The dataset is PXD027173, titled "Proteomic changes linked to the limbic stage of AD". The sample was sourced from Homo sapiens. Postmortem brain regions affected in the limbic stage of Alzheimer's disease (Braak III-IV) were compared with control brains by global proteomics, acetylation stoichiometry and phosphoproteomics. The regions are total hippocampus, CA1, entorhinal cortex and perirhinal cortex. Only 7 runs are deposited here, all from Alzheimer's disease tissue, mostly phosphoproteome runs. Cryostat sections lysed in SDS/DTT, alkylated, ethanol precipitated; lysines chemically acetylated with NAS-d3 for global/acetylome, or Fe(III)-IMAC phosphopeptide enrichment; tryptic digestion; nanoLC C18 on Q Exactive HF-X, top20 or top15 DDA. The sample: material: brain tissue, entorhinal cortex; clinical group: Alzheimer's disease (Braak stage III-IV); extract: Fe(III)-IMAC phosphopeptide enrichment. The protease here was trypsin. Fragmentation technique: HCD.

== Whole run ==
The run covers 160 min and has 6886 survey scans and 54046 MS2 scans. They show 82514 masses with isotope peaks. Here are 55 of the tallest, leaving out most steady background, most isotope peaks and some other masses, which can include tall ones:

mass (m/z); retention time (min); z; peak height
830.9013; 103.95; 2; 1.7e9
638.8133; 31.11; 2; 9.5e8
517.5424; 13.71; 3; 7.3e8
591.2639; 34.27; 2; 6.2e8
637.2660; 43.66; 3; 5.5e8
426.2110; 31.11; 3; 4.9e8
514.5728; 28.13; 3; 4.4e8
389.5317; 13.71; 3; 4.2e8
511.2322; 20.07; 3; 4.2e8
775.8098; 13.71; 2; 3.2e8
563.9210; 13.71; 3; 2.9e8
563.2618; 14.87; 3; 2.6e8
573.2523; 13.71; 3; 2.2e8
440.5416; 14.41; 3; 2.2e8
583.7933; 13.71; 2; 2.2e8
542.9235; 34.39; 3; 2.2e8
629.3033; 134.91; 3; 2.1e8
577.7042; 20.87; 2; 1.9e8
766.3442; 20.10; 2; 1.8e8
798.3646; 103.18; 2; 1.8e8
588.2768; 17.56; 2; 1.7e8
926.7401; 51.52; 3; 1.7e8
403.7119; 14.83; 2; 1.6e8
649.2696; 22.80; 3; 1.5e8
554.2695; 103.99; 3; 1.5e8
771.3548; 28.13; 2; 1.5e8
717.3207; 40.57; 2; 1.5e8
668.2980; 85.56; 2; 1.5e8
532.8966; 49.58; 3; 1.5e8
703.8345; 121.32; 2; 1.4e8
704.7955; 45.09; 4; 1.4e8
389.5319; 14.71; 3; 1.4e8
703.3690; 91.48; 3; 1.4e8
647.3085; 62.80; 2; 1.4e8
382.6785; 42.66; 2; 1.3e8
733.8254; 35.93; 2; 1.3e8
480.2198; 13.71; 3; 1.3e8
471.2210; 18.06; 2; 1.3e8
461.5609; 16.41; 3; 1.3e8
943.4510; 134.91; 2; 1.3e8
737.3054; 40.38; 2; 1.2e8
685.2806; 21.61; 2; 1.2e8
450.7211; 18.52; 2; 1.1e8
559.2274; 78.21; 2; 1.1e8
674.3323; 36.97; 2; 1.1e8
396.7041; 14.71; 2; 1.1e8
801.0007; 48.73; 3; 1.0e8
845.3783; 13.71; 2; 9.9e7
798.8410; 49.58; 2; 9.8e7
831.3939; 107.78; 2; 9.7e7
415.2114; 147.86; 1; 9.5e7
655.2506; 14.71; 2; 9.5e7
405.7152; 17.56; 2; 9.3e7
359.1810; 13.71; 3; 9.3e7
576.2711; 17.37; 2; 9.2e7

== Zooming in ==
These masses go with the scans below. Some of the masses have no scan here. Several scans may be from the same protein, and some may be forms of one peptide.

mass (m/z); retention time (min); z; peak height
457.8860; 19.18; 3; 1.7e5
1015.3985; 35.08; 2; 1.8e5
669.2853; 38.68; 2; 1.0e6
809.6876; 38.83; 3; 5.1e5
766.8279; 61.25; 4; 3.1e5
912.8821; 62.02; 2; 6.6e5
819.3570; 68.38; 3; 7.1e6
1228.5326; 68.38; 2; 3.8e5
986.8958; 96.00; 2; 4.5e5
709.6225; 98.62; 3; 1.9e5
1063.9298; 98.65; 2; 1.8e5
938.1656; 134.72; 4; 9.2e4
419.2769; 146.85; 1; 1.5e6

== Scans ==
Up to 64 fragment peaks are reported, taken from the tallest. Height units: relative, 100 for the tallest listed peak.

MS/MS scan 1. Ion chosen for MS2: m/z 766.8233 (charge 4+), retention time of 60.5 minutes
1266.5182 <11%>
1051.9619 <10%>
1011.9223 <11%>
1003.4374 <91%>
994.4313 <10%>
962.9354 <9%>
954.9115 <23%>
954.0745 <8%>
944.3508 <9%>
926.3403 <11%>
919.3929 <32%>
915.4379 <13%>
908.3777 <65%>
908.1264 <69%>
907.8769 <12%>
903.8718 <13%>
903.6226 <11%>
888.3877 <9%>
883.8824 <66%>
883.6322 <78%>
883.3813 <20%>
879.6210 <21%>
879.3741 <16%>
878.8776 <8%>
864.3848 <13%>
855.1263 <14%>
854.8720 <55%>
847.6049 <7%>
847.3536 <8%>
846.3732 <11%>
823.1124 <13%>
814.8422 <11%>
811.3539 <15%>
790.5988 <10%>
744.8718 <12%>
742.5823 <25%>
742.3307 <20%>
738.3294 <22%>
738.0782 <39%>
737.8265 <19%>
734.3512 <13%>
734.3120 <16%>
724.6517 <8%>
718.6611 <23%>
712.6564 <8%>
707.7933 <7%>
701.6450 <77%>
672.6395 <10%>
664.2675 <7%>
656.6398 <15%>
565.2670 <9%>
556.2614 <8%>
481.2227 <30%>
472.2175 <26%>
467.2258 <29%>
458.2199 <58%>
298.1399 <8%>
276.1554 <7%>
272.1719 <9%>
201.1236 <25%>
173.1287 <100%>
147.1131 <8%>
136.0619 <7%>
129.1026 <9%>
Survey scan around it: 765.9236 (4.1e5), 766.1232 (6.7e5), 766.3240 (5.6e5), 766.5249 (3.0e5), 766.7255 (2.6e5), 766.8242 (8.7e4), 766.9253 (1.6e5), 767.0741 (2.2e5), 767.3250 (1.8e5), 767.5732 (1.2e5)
Ion assignments: 147.11 y1; 276.16 y2; 1266.52 y10; 811.35 y14 2+; 854.87 y15 2+; 919.39 y16 2+; 954.91 y17 2+; 1003.44 y18 2+; 1051.96 y19 2+; 701.65 y19 3+; 814.84 b15 2+; 129.10 y1-H2O; 994.43 y18-H2O 2+; 664.27 b6-H3PO4; 864.38 b8-H3PO4; 944.35 b8-H2O; 481.22 b9-H3PO4 2+; 565.27 b11-H3PO4 2+; 742.33 prec-H3PO4 4+; 298.14 internal-PAE; 742.58 prec-H3PO4 4+ iso1
Proposed sequence: EQS[+79.9663]HAEISPPAESGQAVEEC[+57.0215]KEEGEEK
How sure: 45%
Could also be: EQSHAEIS[+79.9663]PPAESGQAVEEC[+57.0215]KEEGEEK - 45%
Localization is not certain.
Protein: A-kinase anchor protein 12 (AKAP12, Q02952)

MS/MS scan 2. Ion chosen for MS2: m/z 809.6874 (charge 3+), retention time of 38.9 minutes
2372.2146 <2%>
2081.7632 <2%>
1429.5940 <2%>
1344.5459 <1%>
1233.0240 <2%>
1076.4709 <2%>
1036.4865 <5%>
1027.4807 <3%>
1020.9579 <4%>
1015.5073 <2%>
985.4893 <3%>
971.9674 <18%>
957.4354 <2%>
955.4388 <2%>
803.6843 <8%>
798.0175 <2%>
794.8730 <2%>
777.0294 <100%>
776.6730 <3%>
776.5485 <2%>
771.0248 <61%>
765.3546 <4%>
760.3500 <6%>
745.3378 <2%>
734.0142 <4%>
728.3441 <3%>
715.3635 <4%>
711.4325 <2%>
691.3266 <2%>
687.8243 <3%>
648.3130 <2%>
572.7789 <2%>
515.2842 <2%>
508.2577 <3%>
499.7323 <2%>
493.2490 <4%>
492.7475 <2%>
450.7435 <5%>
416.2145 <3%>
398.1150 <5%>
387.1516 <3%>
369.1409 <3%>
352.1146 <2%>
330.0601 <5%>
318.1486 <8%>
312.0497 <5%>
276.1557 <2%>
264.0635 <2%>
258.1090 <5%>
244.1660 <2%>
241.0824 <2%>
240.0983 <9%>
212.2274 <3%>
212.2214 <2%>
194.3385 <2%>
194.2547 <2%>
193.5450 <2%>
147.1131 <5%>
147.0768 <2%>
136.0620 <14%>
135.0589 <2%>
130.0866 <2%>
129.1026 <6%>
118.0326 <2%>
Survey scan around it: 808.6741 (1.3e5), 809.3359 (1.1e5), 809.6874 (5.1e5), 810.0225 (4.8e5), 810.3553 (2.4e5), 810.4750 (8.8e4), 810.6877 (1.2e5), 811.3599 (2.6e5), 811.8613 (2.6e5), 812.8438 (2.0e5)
Ion assignments: 147.11 y1; 276.16 y2; 499.73 y9 2+; 1020.96 y18 2+; 258.11 b2; 387.15 b3; 955.44 b8; 1429.59 b12; 957.44 b17 2+; 129.10 y1-H2O; 130.09 y1-NH3; 416.21 y4-H3PO4; 515.28 y5-H3PO4; 715.36 y7-H3PO4; 450.74 y9-H3PO4 2+; 1015.51 y10-H3PO4; 508.26 y10-H3PO4 2+; 572.78 y11-H3PO4 2+; 687.82 y13-H3PO4 2+; 745.34 y14-H3PO4 2+; 794.87 y15-H3PO4 2+; 971.97 y18-H3PO4 2+; 1036.49 y19-H3PO4 2+; 240.10 b2-H2O; 241.08 b2-NH3; 369.14 b3-H2O; 777.03 prec-H3PO4 3+; 803.68 prec-H2O 3+
Proposed sequence: EQEPEKVDTEEDGKAEVAS[+79.9663]EK
How sure: 99%
Could also be: none
Protein: A-kinase anchor protein 12 (AKAP12, Q02952)

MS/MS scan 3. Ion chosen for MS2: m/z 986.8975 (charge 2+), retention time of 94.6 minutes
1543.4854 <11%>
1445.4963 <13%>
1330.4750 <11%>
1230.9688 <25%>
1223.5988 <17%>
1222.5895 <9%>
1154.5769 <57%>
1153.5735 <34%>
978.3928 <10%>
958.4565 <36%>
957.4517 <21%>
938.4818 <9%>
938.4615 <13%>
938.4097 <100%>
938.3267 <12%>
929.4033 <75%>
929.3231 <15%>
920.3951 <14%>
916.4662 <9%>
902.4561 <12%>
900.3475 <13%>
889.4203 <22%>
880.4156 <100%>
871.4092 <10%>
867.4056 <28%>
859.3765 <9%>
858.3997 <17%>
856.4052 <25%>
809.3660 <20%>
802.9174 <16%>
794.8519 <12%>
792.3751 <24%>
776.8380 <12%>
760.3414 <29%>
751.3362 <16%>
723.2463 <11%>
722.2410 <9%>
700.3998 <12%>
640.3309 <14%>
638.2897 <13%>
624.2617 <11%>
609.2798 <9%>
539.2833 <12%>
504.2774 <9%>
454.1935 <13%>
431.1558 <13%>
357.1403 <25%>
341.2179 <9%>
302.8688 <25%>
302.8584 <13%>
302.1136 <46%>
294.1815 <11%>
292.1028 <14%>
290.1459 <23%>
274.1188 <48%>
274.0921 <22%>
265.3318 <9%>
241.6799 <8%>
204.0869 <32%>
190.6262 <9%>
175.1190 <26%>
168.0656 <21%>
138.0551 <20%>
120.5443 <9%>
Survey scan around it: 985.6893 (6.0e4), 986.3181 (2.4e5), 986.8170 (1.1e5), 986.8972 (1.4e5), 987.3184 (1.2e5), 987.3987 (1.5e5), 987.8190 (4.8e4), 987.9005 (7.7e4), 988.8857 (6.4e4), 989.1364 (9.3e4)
Ion assignments: 294.18 y2; 539.28 y5; 640.33 y6; 856.41 y8; 957.45 y9; 1153.57 y11; 1222.59 y12-H3PO4; 357.14 b4-H3PO4; 454.19 b5-H3PO4; 722.24 b7-H3PO4
Proposed sequence: SAES[+79.9663]PTS[+79.9663]PVTSETGSTFK
How sure: 70%
Could also be: S[+79.9663]AESPTS[+79.9663]PVTSETGSTFK - 15%
Localization is not certain.
Protein: A-kinase anchor protein 12 (AKAP12, Q02952)

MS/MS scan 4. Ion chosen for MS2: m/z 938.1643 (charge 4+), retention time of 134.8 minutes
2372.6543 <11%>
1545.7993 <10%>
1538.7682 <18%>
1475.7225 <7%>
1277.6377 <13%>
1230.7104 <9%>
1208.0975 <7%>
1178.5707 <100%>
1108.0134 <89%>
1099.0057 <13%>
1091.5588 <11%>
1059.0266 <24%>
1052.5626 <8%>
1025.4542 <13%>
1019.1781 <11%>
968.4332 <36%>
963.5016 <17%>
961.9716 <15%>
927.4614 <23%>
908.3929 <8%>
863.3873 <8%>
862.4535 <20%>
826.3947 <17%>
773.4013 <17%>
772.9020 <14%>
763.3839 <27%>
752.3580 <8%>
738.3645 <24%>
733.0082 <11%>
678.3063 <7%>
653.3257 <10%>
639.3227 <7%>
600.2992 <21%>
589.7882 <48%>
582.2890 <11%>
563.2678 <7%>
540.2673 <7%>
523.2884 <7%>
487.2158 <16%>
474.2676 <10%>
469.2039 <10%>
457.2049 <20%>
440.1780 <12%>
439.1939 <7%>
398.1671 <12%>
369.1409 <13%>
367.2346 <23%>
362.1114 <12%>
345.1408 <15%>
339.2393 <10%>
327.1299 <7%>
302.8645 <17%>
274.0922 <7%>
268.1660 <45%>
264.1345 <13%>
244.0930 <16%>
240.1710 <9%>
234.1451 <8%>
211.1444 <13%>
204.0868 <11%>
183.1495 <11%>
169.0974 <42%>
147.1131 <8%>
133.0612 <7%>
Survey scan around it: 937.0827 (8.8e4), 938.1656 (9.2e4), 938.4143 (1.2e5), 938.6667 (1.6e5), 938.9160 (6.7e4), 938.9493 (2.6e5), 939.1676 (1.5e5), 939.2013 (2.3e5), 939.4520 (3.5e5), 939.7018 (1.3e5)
Ion assignments: 474.27 y4; 752.36 y6; 1178.57 y10; 589.79 y10 2+; 1277.64 y11; 639.32 y11 2+; 772.90 y14 2+; 457.20 b4; 653.33 b6; 968.43 b9; 1025.45 b10; 863.39 y7-H2O; 369.14 b3-NH3; 439.19 b4-H2O; 440.18 b4-NH3; 244.09 internal-DAG; 268.17 internal-APV; 367.23 internal-VPAV; 773.40 y14 2+ iso1
Proposed sequence: QEQAPVEDAGPTGANEDDS[+79.9663]DVPAVVPLSEYDAVER
How sure: 50%
Could also be: QEQAPVEDAGPT[+79.9663]GANEDDSDVPAVVPLSEYDAVER - 35%
Localization is not certain.
Protein: A-kinase anchor protein 12 (AKAP12, Q02952)

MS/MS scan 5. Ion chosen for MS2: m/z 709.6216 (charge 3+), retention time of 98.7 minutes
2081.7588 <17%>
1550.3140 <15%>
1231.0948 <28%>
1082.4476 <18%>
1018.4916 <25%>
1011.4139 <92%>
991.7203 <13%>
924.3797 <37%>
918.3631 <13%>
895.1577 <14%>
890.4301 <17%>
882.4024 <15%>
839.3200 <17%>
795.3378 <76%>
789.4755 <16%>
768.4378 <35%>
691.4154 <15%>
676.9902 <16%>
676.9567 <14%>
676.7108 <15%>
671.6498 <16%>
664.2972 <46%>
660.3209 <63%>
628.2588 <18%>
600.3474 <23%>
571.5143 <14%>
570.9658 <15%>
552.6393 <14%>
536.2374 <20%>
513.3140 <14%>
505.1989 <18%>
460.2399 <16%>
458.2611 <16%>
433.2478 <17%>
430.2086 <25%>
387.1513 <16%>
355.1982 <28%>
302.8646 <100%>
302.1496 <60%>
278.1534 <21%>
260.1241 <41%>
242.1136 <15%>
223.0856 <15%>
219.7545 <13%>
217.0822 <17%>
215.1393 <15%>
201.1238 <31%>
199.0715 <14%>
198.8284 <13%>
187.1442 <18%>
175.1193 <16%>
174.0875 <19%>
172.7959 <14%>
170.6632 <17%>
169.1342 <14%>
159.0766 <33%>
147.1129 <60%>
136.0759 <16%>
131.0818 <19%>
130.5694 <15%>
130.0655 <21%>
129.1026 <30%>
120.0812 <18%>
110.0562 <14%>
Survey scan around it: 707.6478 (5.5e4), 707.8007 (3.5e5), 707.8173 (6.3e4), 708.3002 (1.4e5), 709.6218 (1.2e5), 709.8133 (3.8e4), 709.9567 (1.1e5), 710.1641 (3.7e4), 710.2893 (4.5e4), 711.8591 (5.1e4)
Ion assignments: 147.11 y1; 278.15 y2; 536.24 y4; 664.30 y5; 795.34 y6; 924.38 y7; 1011.41 y8; 1082.45 y9; 159.08 b2; 260.12 b3; 460.24 b5; 129.10 y1-H2O; 242.11 b3-H2O; 355.20 b4-H2O; 839.32 b8-H2O; 131.08 a2; 676.96 prec-H3PO4 3+; 387.15 internal-QEE
Proposed sequence: SATLSS[+79.9663]TESTASEMQEEMK
How sure: 50%
Could also be: SATLSST[+79.9663]ESTASEMQEEMK - 25%; SATLSSTES[+79.9663]TASEMQEEMK - 15%; SATLS[+79.9663]STESTASEMQEEMK - 5%
Localization is not certain.
Protein: A-kinase anchor protein 12 (AKAP12, Q02952)

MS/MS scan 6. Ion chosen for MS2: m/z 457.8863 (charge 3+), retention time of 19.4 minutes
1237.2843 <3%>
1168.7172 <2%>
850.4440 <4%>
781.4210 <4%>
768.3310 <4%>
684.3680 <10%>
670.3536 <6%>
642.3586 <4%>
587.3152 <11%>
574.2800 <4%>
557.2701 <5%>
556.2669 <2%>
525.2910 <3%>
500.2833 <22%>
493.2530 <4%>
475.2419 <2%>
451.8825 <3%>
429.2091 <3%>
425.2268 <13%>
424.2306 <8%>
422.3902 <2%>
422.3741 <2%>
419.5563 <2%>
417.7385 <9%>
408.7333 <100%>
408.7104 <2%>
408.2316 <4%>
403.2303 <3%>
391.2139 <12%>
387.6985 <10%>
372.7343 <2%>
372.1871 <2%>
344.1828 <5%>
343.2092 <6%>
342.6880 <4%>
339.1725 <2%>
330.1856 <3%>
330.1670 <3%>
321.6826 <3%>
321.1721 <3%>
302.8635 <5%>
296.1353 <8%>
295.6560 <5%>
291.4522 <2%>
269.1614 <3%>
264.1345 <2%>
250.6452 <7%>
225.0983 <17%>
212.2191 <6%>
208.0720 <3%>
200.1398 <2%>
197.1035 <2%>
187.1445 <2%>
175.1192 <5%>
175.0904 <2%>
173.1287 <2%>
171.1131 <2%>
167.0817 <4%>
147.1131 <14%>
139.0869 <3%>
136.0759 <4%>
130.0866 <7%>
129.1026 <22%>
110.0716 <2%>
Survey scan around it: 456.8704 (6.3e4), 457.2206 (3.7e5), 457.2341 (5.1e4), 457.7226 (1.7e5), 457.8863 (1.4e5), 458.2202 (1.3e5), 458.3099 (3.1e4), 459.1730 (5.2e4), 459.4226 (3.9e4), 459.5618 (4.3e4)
Ion assignments: 175.12 y1; 403.23 y3; 500.28 y4; 250.65 y4 2+; 587.32 y5; 684.37 y6; 342.69 y6 2+; 781.42 y7; 391.21 y7 2+; 574.28 y10 2+; 225.10 b2; 296.14 b3; 424.23 b4; 850.44 y8-H3PO4; 525.29 y10-H3PO4 2+; 493.25 b5-H3PO4; 295.66 b6-H3PO4 2+; 344.18 b7-H3PO4 2+; 387.70 b8-H3PO4 2+; 197.10 a2; 425.23 prec-H3PO4 3+; 451.88 prec-H2O 3+; 110.07 imm H
Proposed sequence: SHAKS[+79.9663]PPSPVER
How sure: 99%
Could also be: none
Protein: A-kinase anchor protein 12 (AKAP12, Q02952)

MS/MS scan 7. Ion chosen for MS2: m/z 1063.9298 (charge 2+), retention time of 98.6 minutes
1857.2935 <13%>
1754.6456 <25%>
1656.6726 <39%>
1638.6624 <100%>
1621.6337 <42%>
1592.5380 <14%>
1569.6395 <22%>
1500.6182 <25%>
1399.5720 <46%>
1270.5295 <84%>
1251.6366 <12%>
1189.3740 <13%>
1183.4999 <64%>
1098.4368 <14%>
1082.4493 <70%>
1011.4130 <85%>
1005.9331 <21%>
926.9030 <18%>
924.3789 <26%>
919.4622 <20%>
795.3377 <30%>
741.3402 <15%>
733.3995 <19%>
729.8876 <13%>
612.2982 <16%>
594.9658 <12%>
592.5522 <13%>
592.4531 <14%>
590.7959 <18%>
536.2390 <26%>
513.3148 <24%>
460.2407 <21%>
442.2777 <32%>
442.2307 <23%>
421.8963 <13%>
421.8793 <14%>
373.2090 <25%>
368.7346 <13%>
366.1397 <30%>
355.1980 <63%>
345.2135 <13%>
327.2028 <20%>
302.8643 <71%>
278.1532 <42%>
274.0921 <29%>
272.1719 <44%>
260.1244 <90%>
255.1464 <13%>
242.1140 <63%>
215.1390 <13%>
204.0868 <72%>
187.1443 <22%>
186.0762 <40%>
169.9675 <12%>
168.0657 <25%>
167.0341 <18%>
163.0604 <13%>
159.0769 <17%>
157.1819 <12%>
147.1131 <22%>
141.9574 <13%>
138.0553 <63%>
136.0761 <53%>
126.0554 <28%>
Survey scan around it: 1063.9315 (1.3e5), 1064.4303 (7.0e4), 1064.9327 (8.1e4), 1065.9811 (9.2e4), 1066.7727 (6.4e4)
Ion assignments: 147.11 y1; 278.15 y2; 536.24 y4; 795.34 y6; 924.38 y7; 1011.41 y8; 1082.45 y9; 1183.50 y10; 1270.53 y11; 1399.57 y12; 1500.62 y13; 1754.65 y15; 159.08 b2; 260.12 b3; 373.21 b4; 460.24 b5; 1569.64 y14-H3PO4; 1656.67 y15-H3PO4; 242.11 b3-H2O; 355.20 b4-H2O; 442.23 b5-H2O; 1098.44 b11-H2O; 345.21 a4; 187.14 internal-TL-CO; 215.14 internal-TL
Proposed sequence: SATLSS[+79.9663]TESTASEMQEEMK
How sure: 95%
Could also be: none
Protein: A-kinase anchor protein 12 (AKAP12, Q02952)

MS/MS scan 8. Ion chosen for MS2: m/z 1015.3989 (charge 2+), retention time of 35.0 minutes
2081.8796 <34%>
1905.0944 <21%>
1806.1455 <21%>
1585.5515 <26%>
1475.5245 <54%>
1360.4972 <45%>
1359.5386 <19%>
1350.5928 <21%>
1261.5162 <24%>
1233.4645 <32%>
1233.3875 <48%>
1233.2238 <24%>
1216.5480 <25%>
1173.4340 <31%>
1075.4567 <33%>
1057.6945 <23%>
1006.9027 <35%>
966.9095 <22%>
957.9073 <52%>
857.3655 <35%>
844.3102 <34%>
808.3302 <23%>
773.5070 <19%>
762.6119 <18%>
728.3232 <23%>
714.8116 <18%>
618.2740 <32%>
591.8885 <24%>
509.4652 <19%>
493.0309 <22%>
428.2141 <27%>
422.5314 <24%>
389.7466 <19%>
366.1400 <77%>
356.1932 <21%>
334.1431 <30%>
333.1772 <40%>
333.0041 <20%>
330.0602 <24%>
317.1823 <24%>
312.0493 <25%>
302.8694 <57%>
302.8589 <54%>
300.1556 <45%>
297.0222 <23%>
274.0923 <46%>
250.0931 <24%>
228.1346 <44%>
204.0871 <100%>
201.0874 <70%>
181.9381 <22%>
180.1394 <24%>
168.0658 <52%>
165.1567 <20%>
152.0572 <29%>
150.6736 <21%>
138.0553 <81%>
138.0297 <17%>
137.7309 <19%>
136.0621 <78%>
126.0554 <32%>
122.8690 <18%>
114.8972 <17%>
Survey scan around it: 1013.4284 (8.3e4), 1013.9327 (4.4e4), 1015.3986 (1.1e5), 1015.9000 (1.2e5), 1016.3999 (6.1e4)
Ion assignments: 333.18 y3; 844.31 y8; 1173.43 y11; 201.09 b2; 300.16 b3; 428.21 b4; 728.32 b7; 857.37 b8; 618.27 y6-H3PO4; 1075.46 y11-H3PO4; 1261.52 y13-H3PO4; 1585.55 y15-NH3; 356.19 internal-VQQ
Proposed sequence: AEVQQDGEAEEGATS[+79.9663]DGEK
How sure: 65%
Could also be: AEVQQDGEAEEGAT[+79.9663]SDGEK - 35%
Localization is not certain.
Protein: A-kinase anchor protein 12 (AKAP12, Q02952)

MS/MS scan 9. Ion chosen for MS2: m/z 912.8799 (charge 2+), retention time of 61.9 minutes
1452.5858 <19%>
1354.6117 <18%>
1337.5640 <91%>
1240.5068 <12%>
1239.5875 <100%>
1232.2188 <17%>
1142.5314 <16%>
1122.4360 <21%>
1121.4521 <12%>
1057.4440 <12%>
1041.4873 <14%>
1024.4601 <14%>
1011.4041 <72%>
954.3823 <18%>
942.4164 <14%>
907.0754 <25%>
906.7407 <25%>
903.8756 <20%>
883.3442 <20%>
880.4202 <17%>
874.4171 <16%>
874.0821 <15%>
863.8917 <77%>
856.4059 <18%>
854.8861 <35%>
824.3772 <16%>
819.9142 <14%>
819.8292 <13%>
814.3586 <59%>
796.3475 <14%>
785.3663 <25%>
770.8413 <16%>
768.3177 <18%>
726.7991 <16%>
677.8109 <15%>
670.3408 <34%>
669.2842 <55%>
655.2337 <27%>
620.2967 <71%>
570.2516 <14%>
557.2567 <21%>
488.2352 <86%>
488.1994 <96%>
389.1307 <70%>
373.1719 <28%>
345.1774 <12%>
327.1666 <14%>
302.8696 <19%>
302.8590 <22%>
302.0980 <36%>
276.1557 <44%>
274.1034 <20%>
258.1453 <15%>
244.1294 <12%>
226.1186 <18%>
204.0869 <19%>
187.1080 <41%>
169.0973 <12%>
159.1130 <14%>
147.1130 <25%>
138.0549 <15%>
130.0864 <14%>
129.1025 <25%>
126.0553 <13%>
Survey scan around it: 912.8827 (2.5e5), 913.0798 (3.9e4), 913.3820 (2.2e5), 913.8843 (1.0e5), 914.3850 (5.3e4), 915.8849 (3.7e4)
Ion assignments: 147.11 y1; 276.16 y2; 488.24 y4; 655.23 y5; 768.32 y6; 883.34 y7; 954.38 y8; 1011.40 y9; 1240.51 y11; 1337.56 y12; 669.28 y12 2+; 1452.59 y13; 726.80 y13 2+; 819.83 y15 2+; 187.11 b2; 244.13 b3; 373.17 b4; 488.20 b5; 814.36 b8; 942.42 b10; 1057.44 b11; 129.10 y1-H2O; 130.09 y1-NH3; 258.15 y2-H2O; 557.26 y5-H3PO4; 670.34 y6-H3PO4; 785.37 y7-H3PO4; 856.41 y8-H3PO4; 1041.49 y10-H3PO4; 1121.45 y10-H2O; 1122.44 y10-NH3; 1142.53 y11-H3PO4; 1239.59 y12-H3PO4; 620.30 y12-H3PO4 2+; 1354.61 y13-H3PO4; 677.81 y13-H3PO4 2+; 770.84 y15-H3PO4 2+; 169.10 b2-H2O; 226.12 b3-H2O; 796.35 b8-H2O; 159.11 a2; 345.18 a4; 863.89 prec-H3PO4 2+; 903.88 prec-H2O 2+; 274.10 internal-SGE; 302.10 internal-GED; 327.17 internal-PTQ; 389.13 internal-SGED; 570.25 internal-PTQGAD
Proposed sequence: VSGEDPTQGADLS[+79.9663]PDEK
How sure: 99%
Could also be: none
Protein: A-kinase anchor protein 12 (AKAP12, Q02952)

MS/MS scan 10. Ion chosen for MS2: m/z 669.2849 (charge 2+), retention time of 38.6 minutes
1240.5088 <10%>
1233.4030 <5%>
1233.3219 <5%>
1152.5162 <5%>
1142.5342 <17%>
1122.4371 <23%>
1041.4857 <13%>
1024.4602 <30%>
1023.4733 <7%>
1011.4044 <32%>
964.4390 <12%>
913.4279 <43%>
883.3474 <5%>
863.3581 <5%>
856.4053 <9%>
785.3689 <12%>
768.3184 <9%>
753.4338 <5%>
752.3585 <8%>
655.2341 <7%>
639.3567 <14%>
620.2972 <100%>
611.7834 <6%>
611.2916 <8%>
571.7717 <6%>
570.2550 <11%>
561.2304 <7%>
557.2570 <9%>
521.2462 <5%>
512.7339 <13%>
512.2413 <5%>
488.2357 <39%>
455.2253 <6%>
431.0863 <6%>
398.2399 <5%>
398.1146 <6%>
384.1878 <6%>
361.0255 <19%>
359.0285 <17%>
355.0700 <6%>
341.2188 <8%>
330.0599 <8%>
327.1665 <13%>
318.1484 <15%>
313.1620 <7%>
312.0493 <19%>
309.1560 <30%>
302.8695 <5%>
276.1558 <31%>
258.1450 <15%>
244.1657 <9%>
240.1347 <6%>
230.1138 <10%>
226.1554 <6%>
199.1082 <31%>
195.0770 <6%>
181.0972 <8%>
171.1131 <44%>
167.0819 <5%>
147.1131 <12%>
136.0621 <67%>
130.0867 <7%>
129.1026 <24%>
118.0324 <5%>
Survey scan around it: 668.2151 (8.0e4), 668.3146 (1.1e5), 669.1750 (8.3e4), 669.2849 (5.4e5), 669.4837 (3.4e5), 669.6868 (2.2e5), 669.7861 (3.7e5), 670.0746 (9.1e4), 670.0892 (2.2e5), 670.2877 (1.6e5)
Relative to scan 9, this peptide measures about 487.19 Da lighter. The peaks in common include scan 9's y1, y2, y4, y5, y6, y7, y9 and y11. Moved by the same mass: that scan's b8 to 327.17 (b3 here), b10 to 455.23 (b5 here), b11 to 570.26 (b6 here).
Ion assignments: 147.11 y1; 276.16 y2; 488.24 y4; 655.23 y5; 768.32 y6; 883.35 y7; 1011.40 y9; 1240.51 y11; 199.11 b2; 327.17 b3; 384.19 b4; 455.23 b5; 570.26 b6; 129.10 y1-H2O; 130.09 y1-NH3; 258.15 y2-H2O; 557.26 y5-H3PO4; 785.37 y7-H3PO4; 856.41 y8-H3PO4; 913.43 y9-H3PO4; 1041.49 y10-H3PO4; 1122.44 y10-NH3; 521.25 y10-H3PO4 2+; 561.23 y10-H2O 2+; 1142.53 y11-H3PO4; 571.77 y11-H3PO4 2+; 181.10 b2-H2O; 309.16 b3-H2O; 752.36 b8-H3PO4; 964.44 b10-H3PO4; 171.11 a2; 620.30 prec-H3PO4 2+; 230.11 internal-TQ
Proposed sequence: PTQGADLS[+79.9663]PDEK
How sure: 99%
Could also be: none
Protein: A-kinase anchor protein 12 (AKAP12, Q02952)

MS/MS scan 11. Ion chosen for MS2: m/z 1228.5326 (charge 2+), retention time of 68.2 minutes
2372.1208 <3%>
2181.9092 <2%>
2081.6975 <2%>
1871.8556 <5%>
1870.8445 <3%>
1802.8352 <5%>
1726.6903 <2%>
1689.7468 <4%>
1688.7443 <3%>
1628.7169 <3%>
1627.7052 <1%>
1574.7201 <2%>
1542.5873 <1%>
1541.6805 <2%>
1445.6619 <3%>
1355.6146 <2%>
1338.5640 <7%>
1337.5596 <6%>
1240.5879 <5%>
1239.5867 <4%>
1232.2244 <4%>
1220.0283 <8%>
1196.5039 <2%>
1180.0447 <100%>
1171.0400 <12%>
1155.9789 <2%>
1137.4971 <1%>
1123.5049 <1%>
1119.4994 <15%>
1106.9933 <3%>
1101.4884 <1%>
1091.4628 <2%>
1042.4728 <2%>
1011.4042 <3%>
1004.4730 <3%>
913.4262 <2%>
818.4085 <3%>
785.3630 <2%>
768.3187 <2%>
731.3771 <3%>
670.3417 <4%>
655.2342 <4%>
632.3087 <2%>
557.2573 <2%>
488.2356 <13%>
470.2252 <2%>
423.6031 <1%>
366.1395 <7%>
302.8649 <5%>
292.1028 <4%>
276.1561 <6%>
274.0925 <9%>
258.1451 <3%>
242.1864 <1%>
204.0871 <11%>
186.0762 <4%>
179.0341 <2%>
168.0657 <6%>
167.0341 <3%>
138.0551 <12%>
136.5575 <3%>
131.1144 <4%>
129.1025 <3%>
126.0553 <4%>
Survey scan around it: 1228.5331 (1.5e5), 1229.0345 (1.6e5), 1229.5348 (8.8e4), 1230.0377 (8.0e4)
Compared with scan 9, the neutral mass is about 631.31 Da heavier. Shared peaks include scan 9's y2, y4, y5, y6, y9 and y12. Moved by the same mass: that scan's b2 to 818.41 (b7 here), b4 to 1004.47 (b9 here), b5 to 1119.50 (b10 here), b8 to 1445.66 (b13 here), b11 to 1688.74 (b16 here).
Ion assignments: 276.16 y2; 488.24 y4; 655.23 y5; 768.32 y6; 1011.40 y9; 1337.56 y12; 242.19 b2; 632.31 b5; 731.38 b6; 818.41 b7; 1004.47 b9; 1119.50 b10; 1445.66 b13; 1688.74 b16; 129.10 y1-H2O; 258.15 y2-H2O; 470.23 y4-H2O; 557.26 y5-H3PO4; 670.34 y6-H3PO4; 785.36 y7-H3PO4; 913.43 y9-H3PO4; 1239.59 y12-H3PO4; 1627.71 y16-H3PO4; 1101.49 b10-H2O; 1870.84 b18-H3PO4; 1220.03 prec-NH3 2+; 1240.59 y12-H3PO4 iso1; 1338.56 y12 iso1; 1628.72 y16-H3PO4 iso1; 1689.75 b16 iso1; 1871.86 b18-H3PO4 iso1
Proposed sequence: LKETC[+57.0215]VSGEDPTQGADLS[+79.9663]PDEK
How sure: 99%
Could also be: none
Protein: A-kinase anchor protein 12 (AKAP12, Q02952)

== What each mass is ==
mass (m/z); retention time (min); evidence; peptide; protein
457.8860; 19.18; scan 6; SHAKS[+79.9663]PPSPVER; AKAP12
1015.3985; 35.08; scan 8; AEVQQDGEAEEGATS[+79.9663]DGEK (site uncertain); AKAP12
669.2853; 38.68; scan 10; PTQGADLS[+79.9663]PDEK; AKAP12
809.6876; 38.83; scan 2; EQEPEKVDTEEDGKAEVAS[+79.9663]EK; AKAP12
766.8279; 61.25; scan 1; EQS[+79.9663]HAEISPPAESGQAVEEC[+57.0215]KEEGEEK (site uncertain); AKAP12
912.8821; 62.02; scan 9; VSGEDPTQGADLS[+79.9663]PDEK; AKAP12
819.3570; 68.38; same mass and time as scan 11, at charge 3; LKETC[+57.0215]VSGEDPTQGADLS[+79.9663]PDEK; AKAP12
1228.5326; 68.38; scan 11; LKETC[+57.0215]VSGEDPTQGADLS[+79.9663]PDEK; AKAP12
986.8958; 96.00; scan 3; SAES[+79.9663]PTS[+79.9663]PVTSETGSTFK (site uncertain); AKAP12
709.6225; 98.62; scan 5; SATLSS[+79.9663]TESTASEMQEEMK (site uncertain); AKAP12
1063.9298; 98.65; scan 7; SATLSS[+79.9663]TESTASEMQEEMK; AKAP12
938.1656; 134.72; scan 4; QEQAPVEDAGPTGANEDDS[+79.9663]DVPAVVPLSEYDAVER (site uncertain); AKAP12
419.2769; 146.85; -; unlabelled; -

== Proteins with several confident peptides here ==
- Scans 1, 2, 3, 4, 5, 6, 7, 8, 9, 10 and 11: 10 peptides of A-kinase anchor protein 12 (AKAP12, Q02952). These scans cover residues 246-272, 280-297, 329-349, 466-487, 584-602, 640-658, 823-857 and 1324-1335 of its 1782 residues.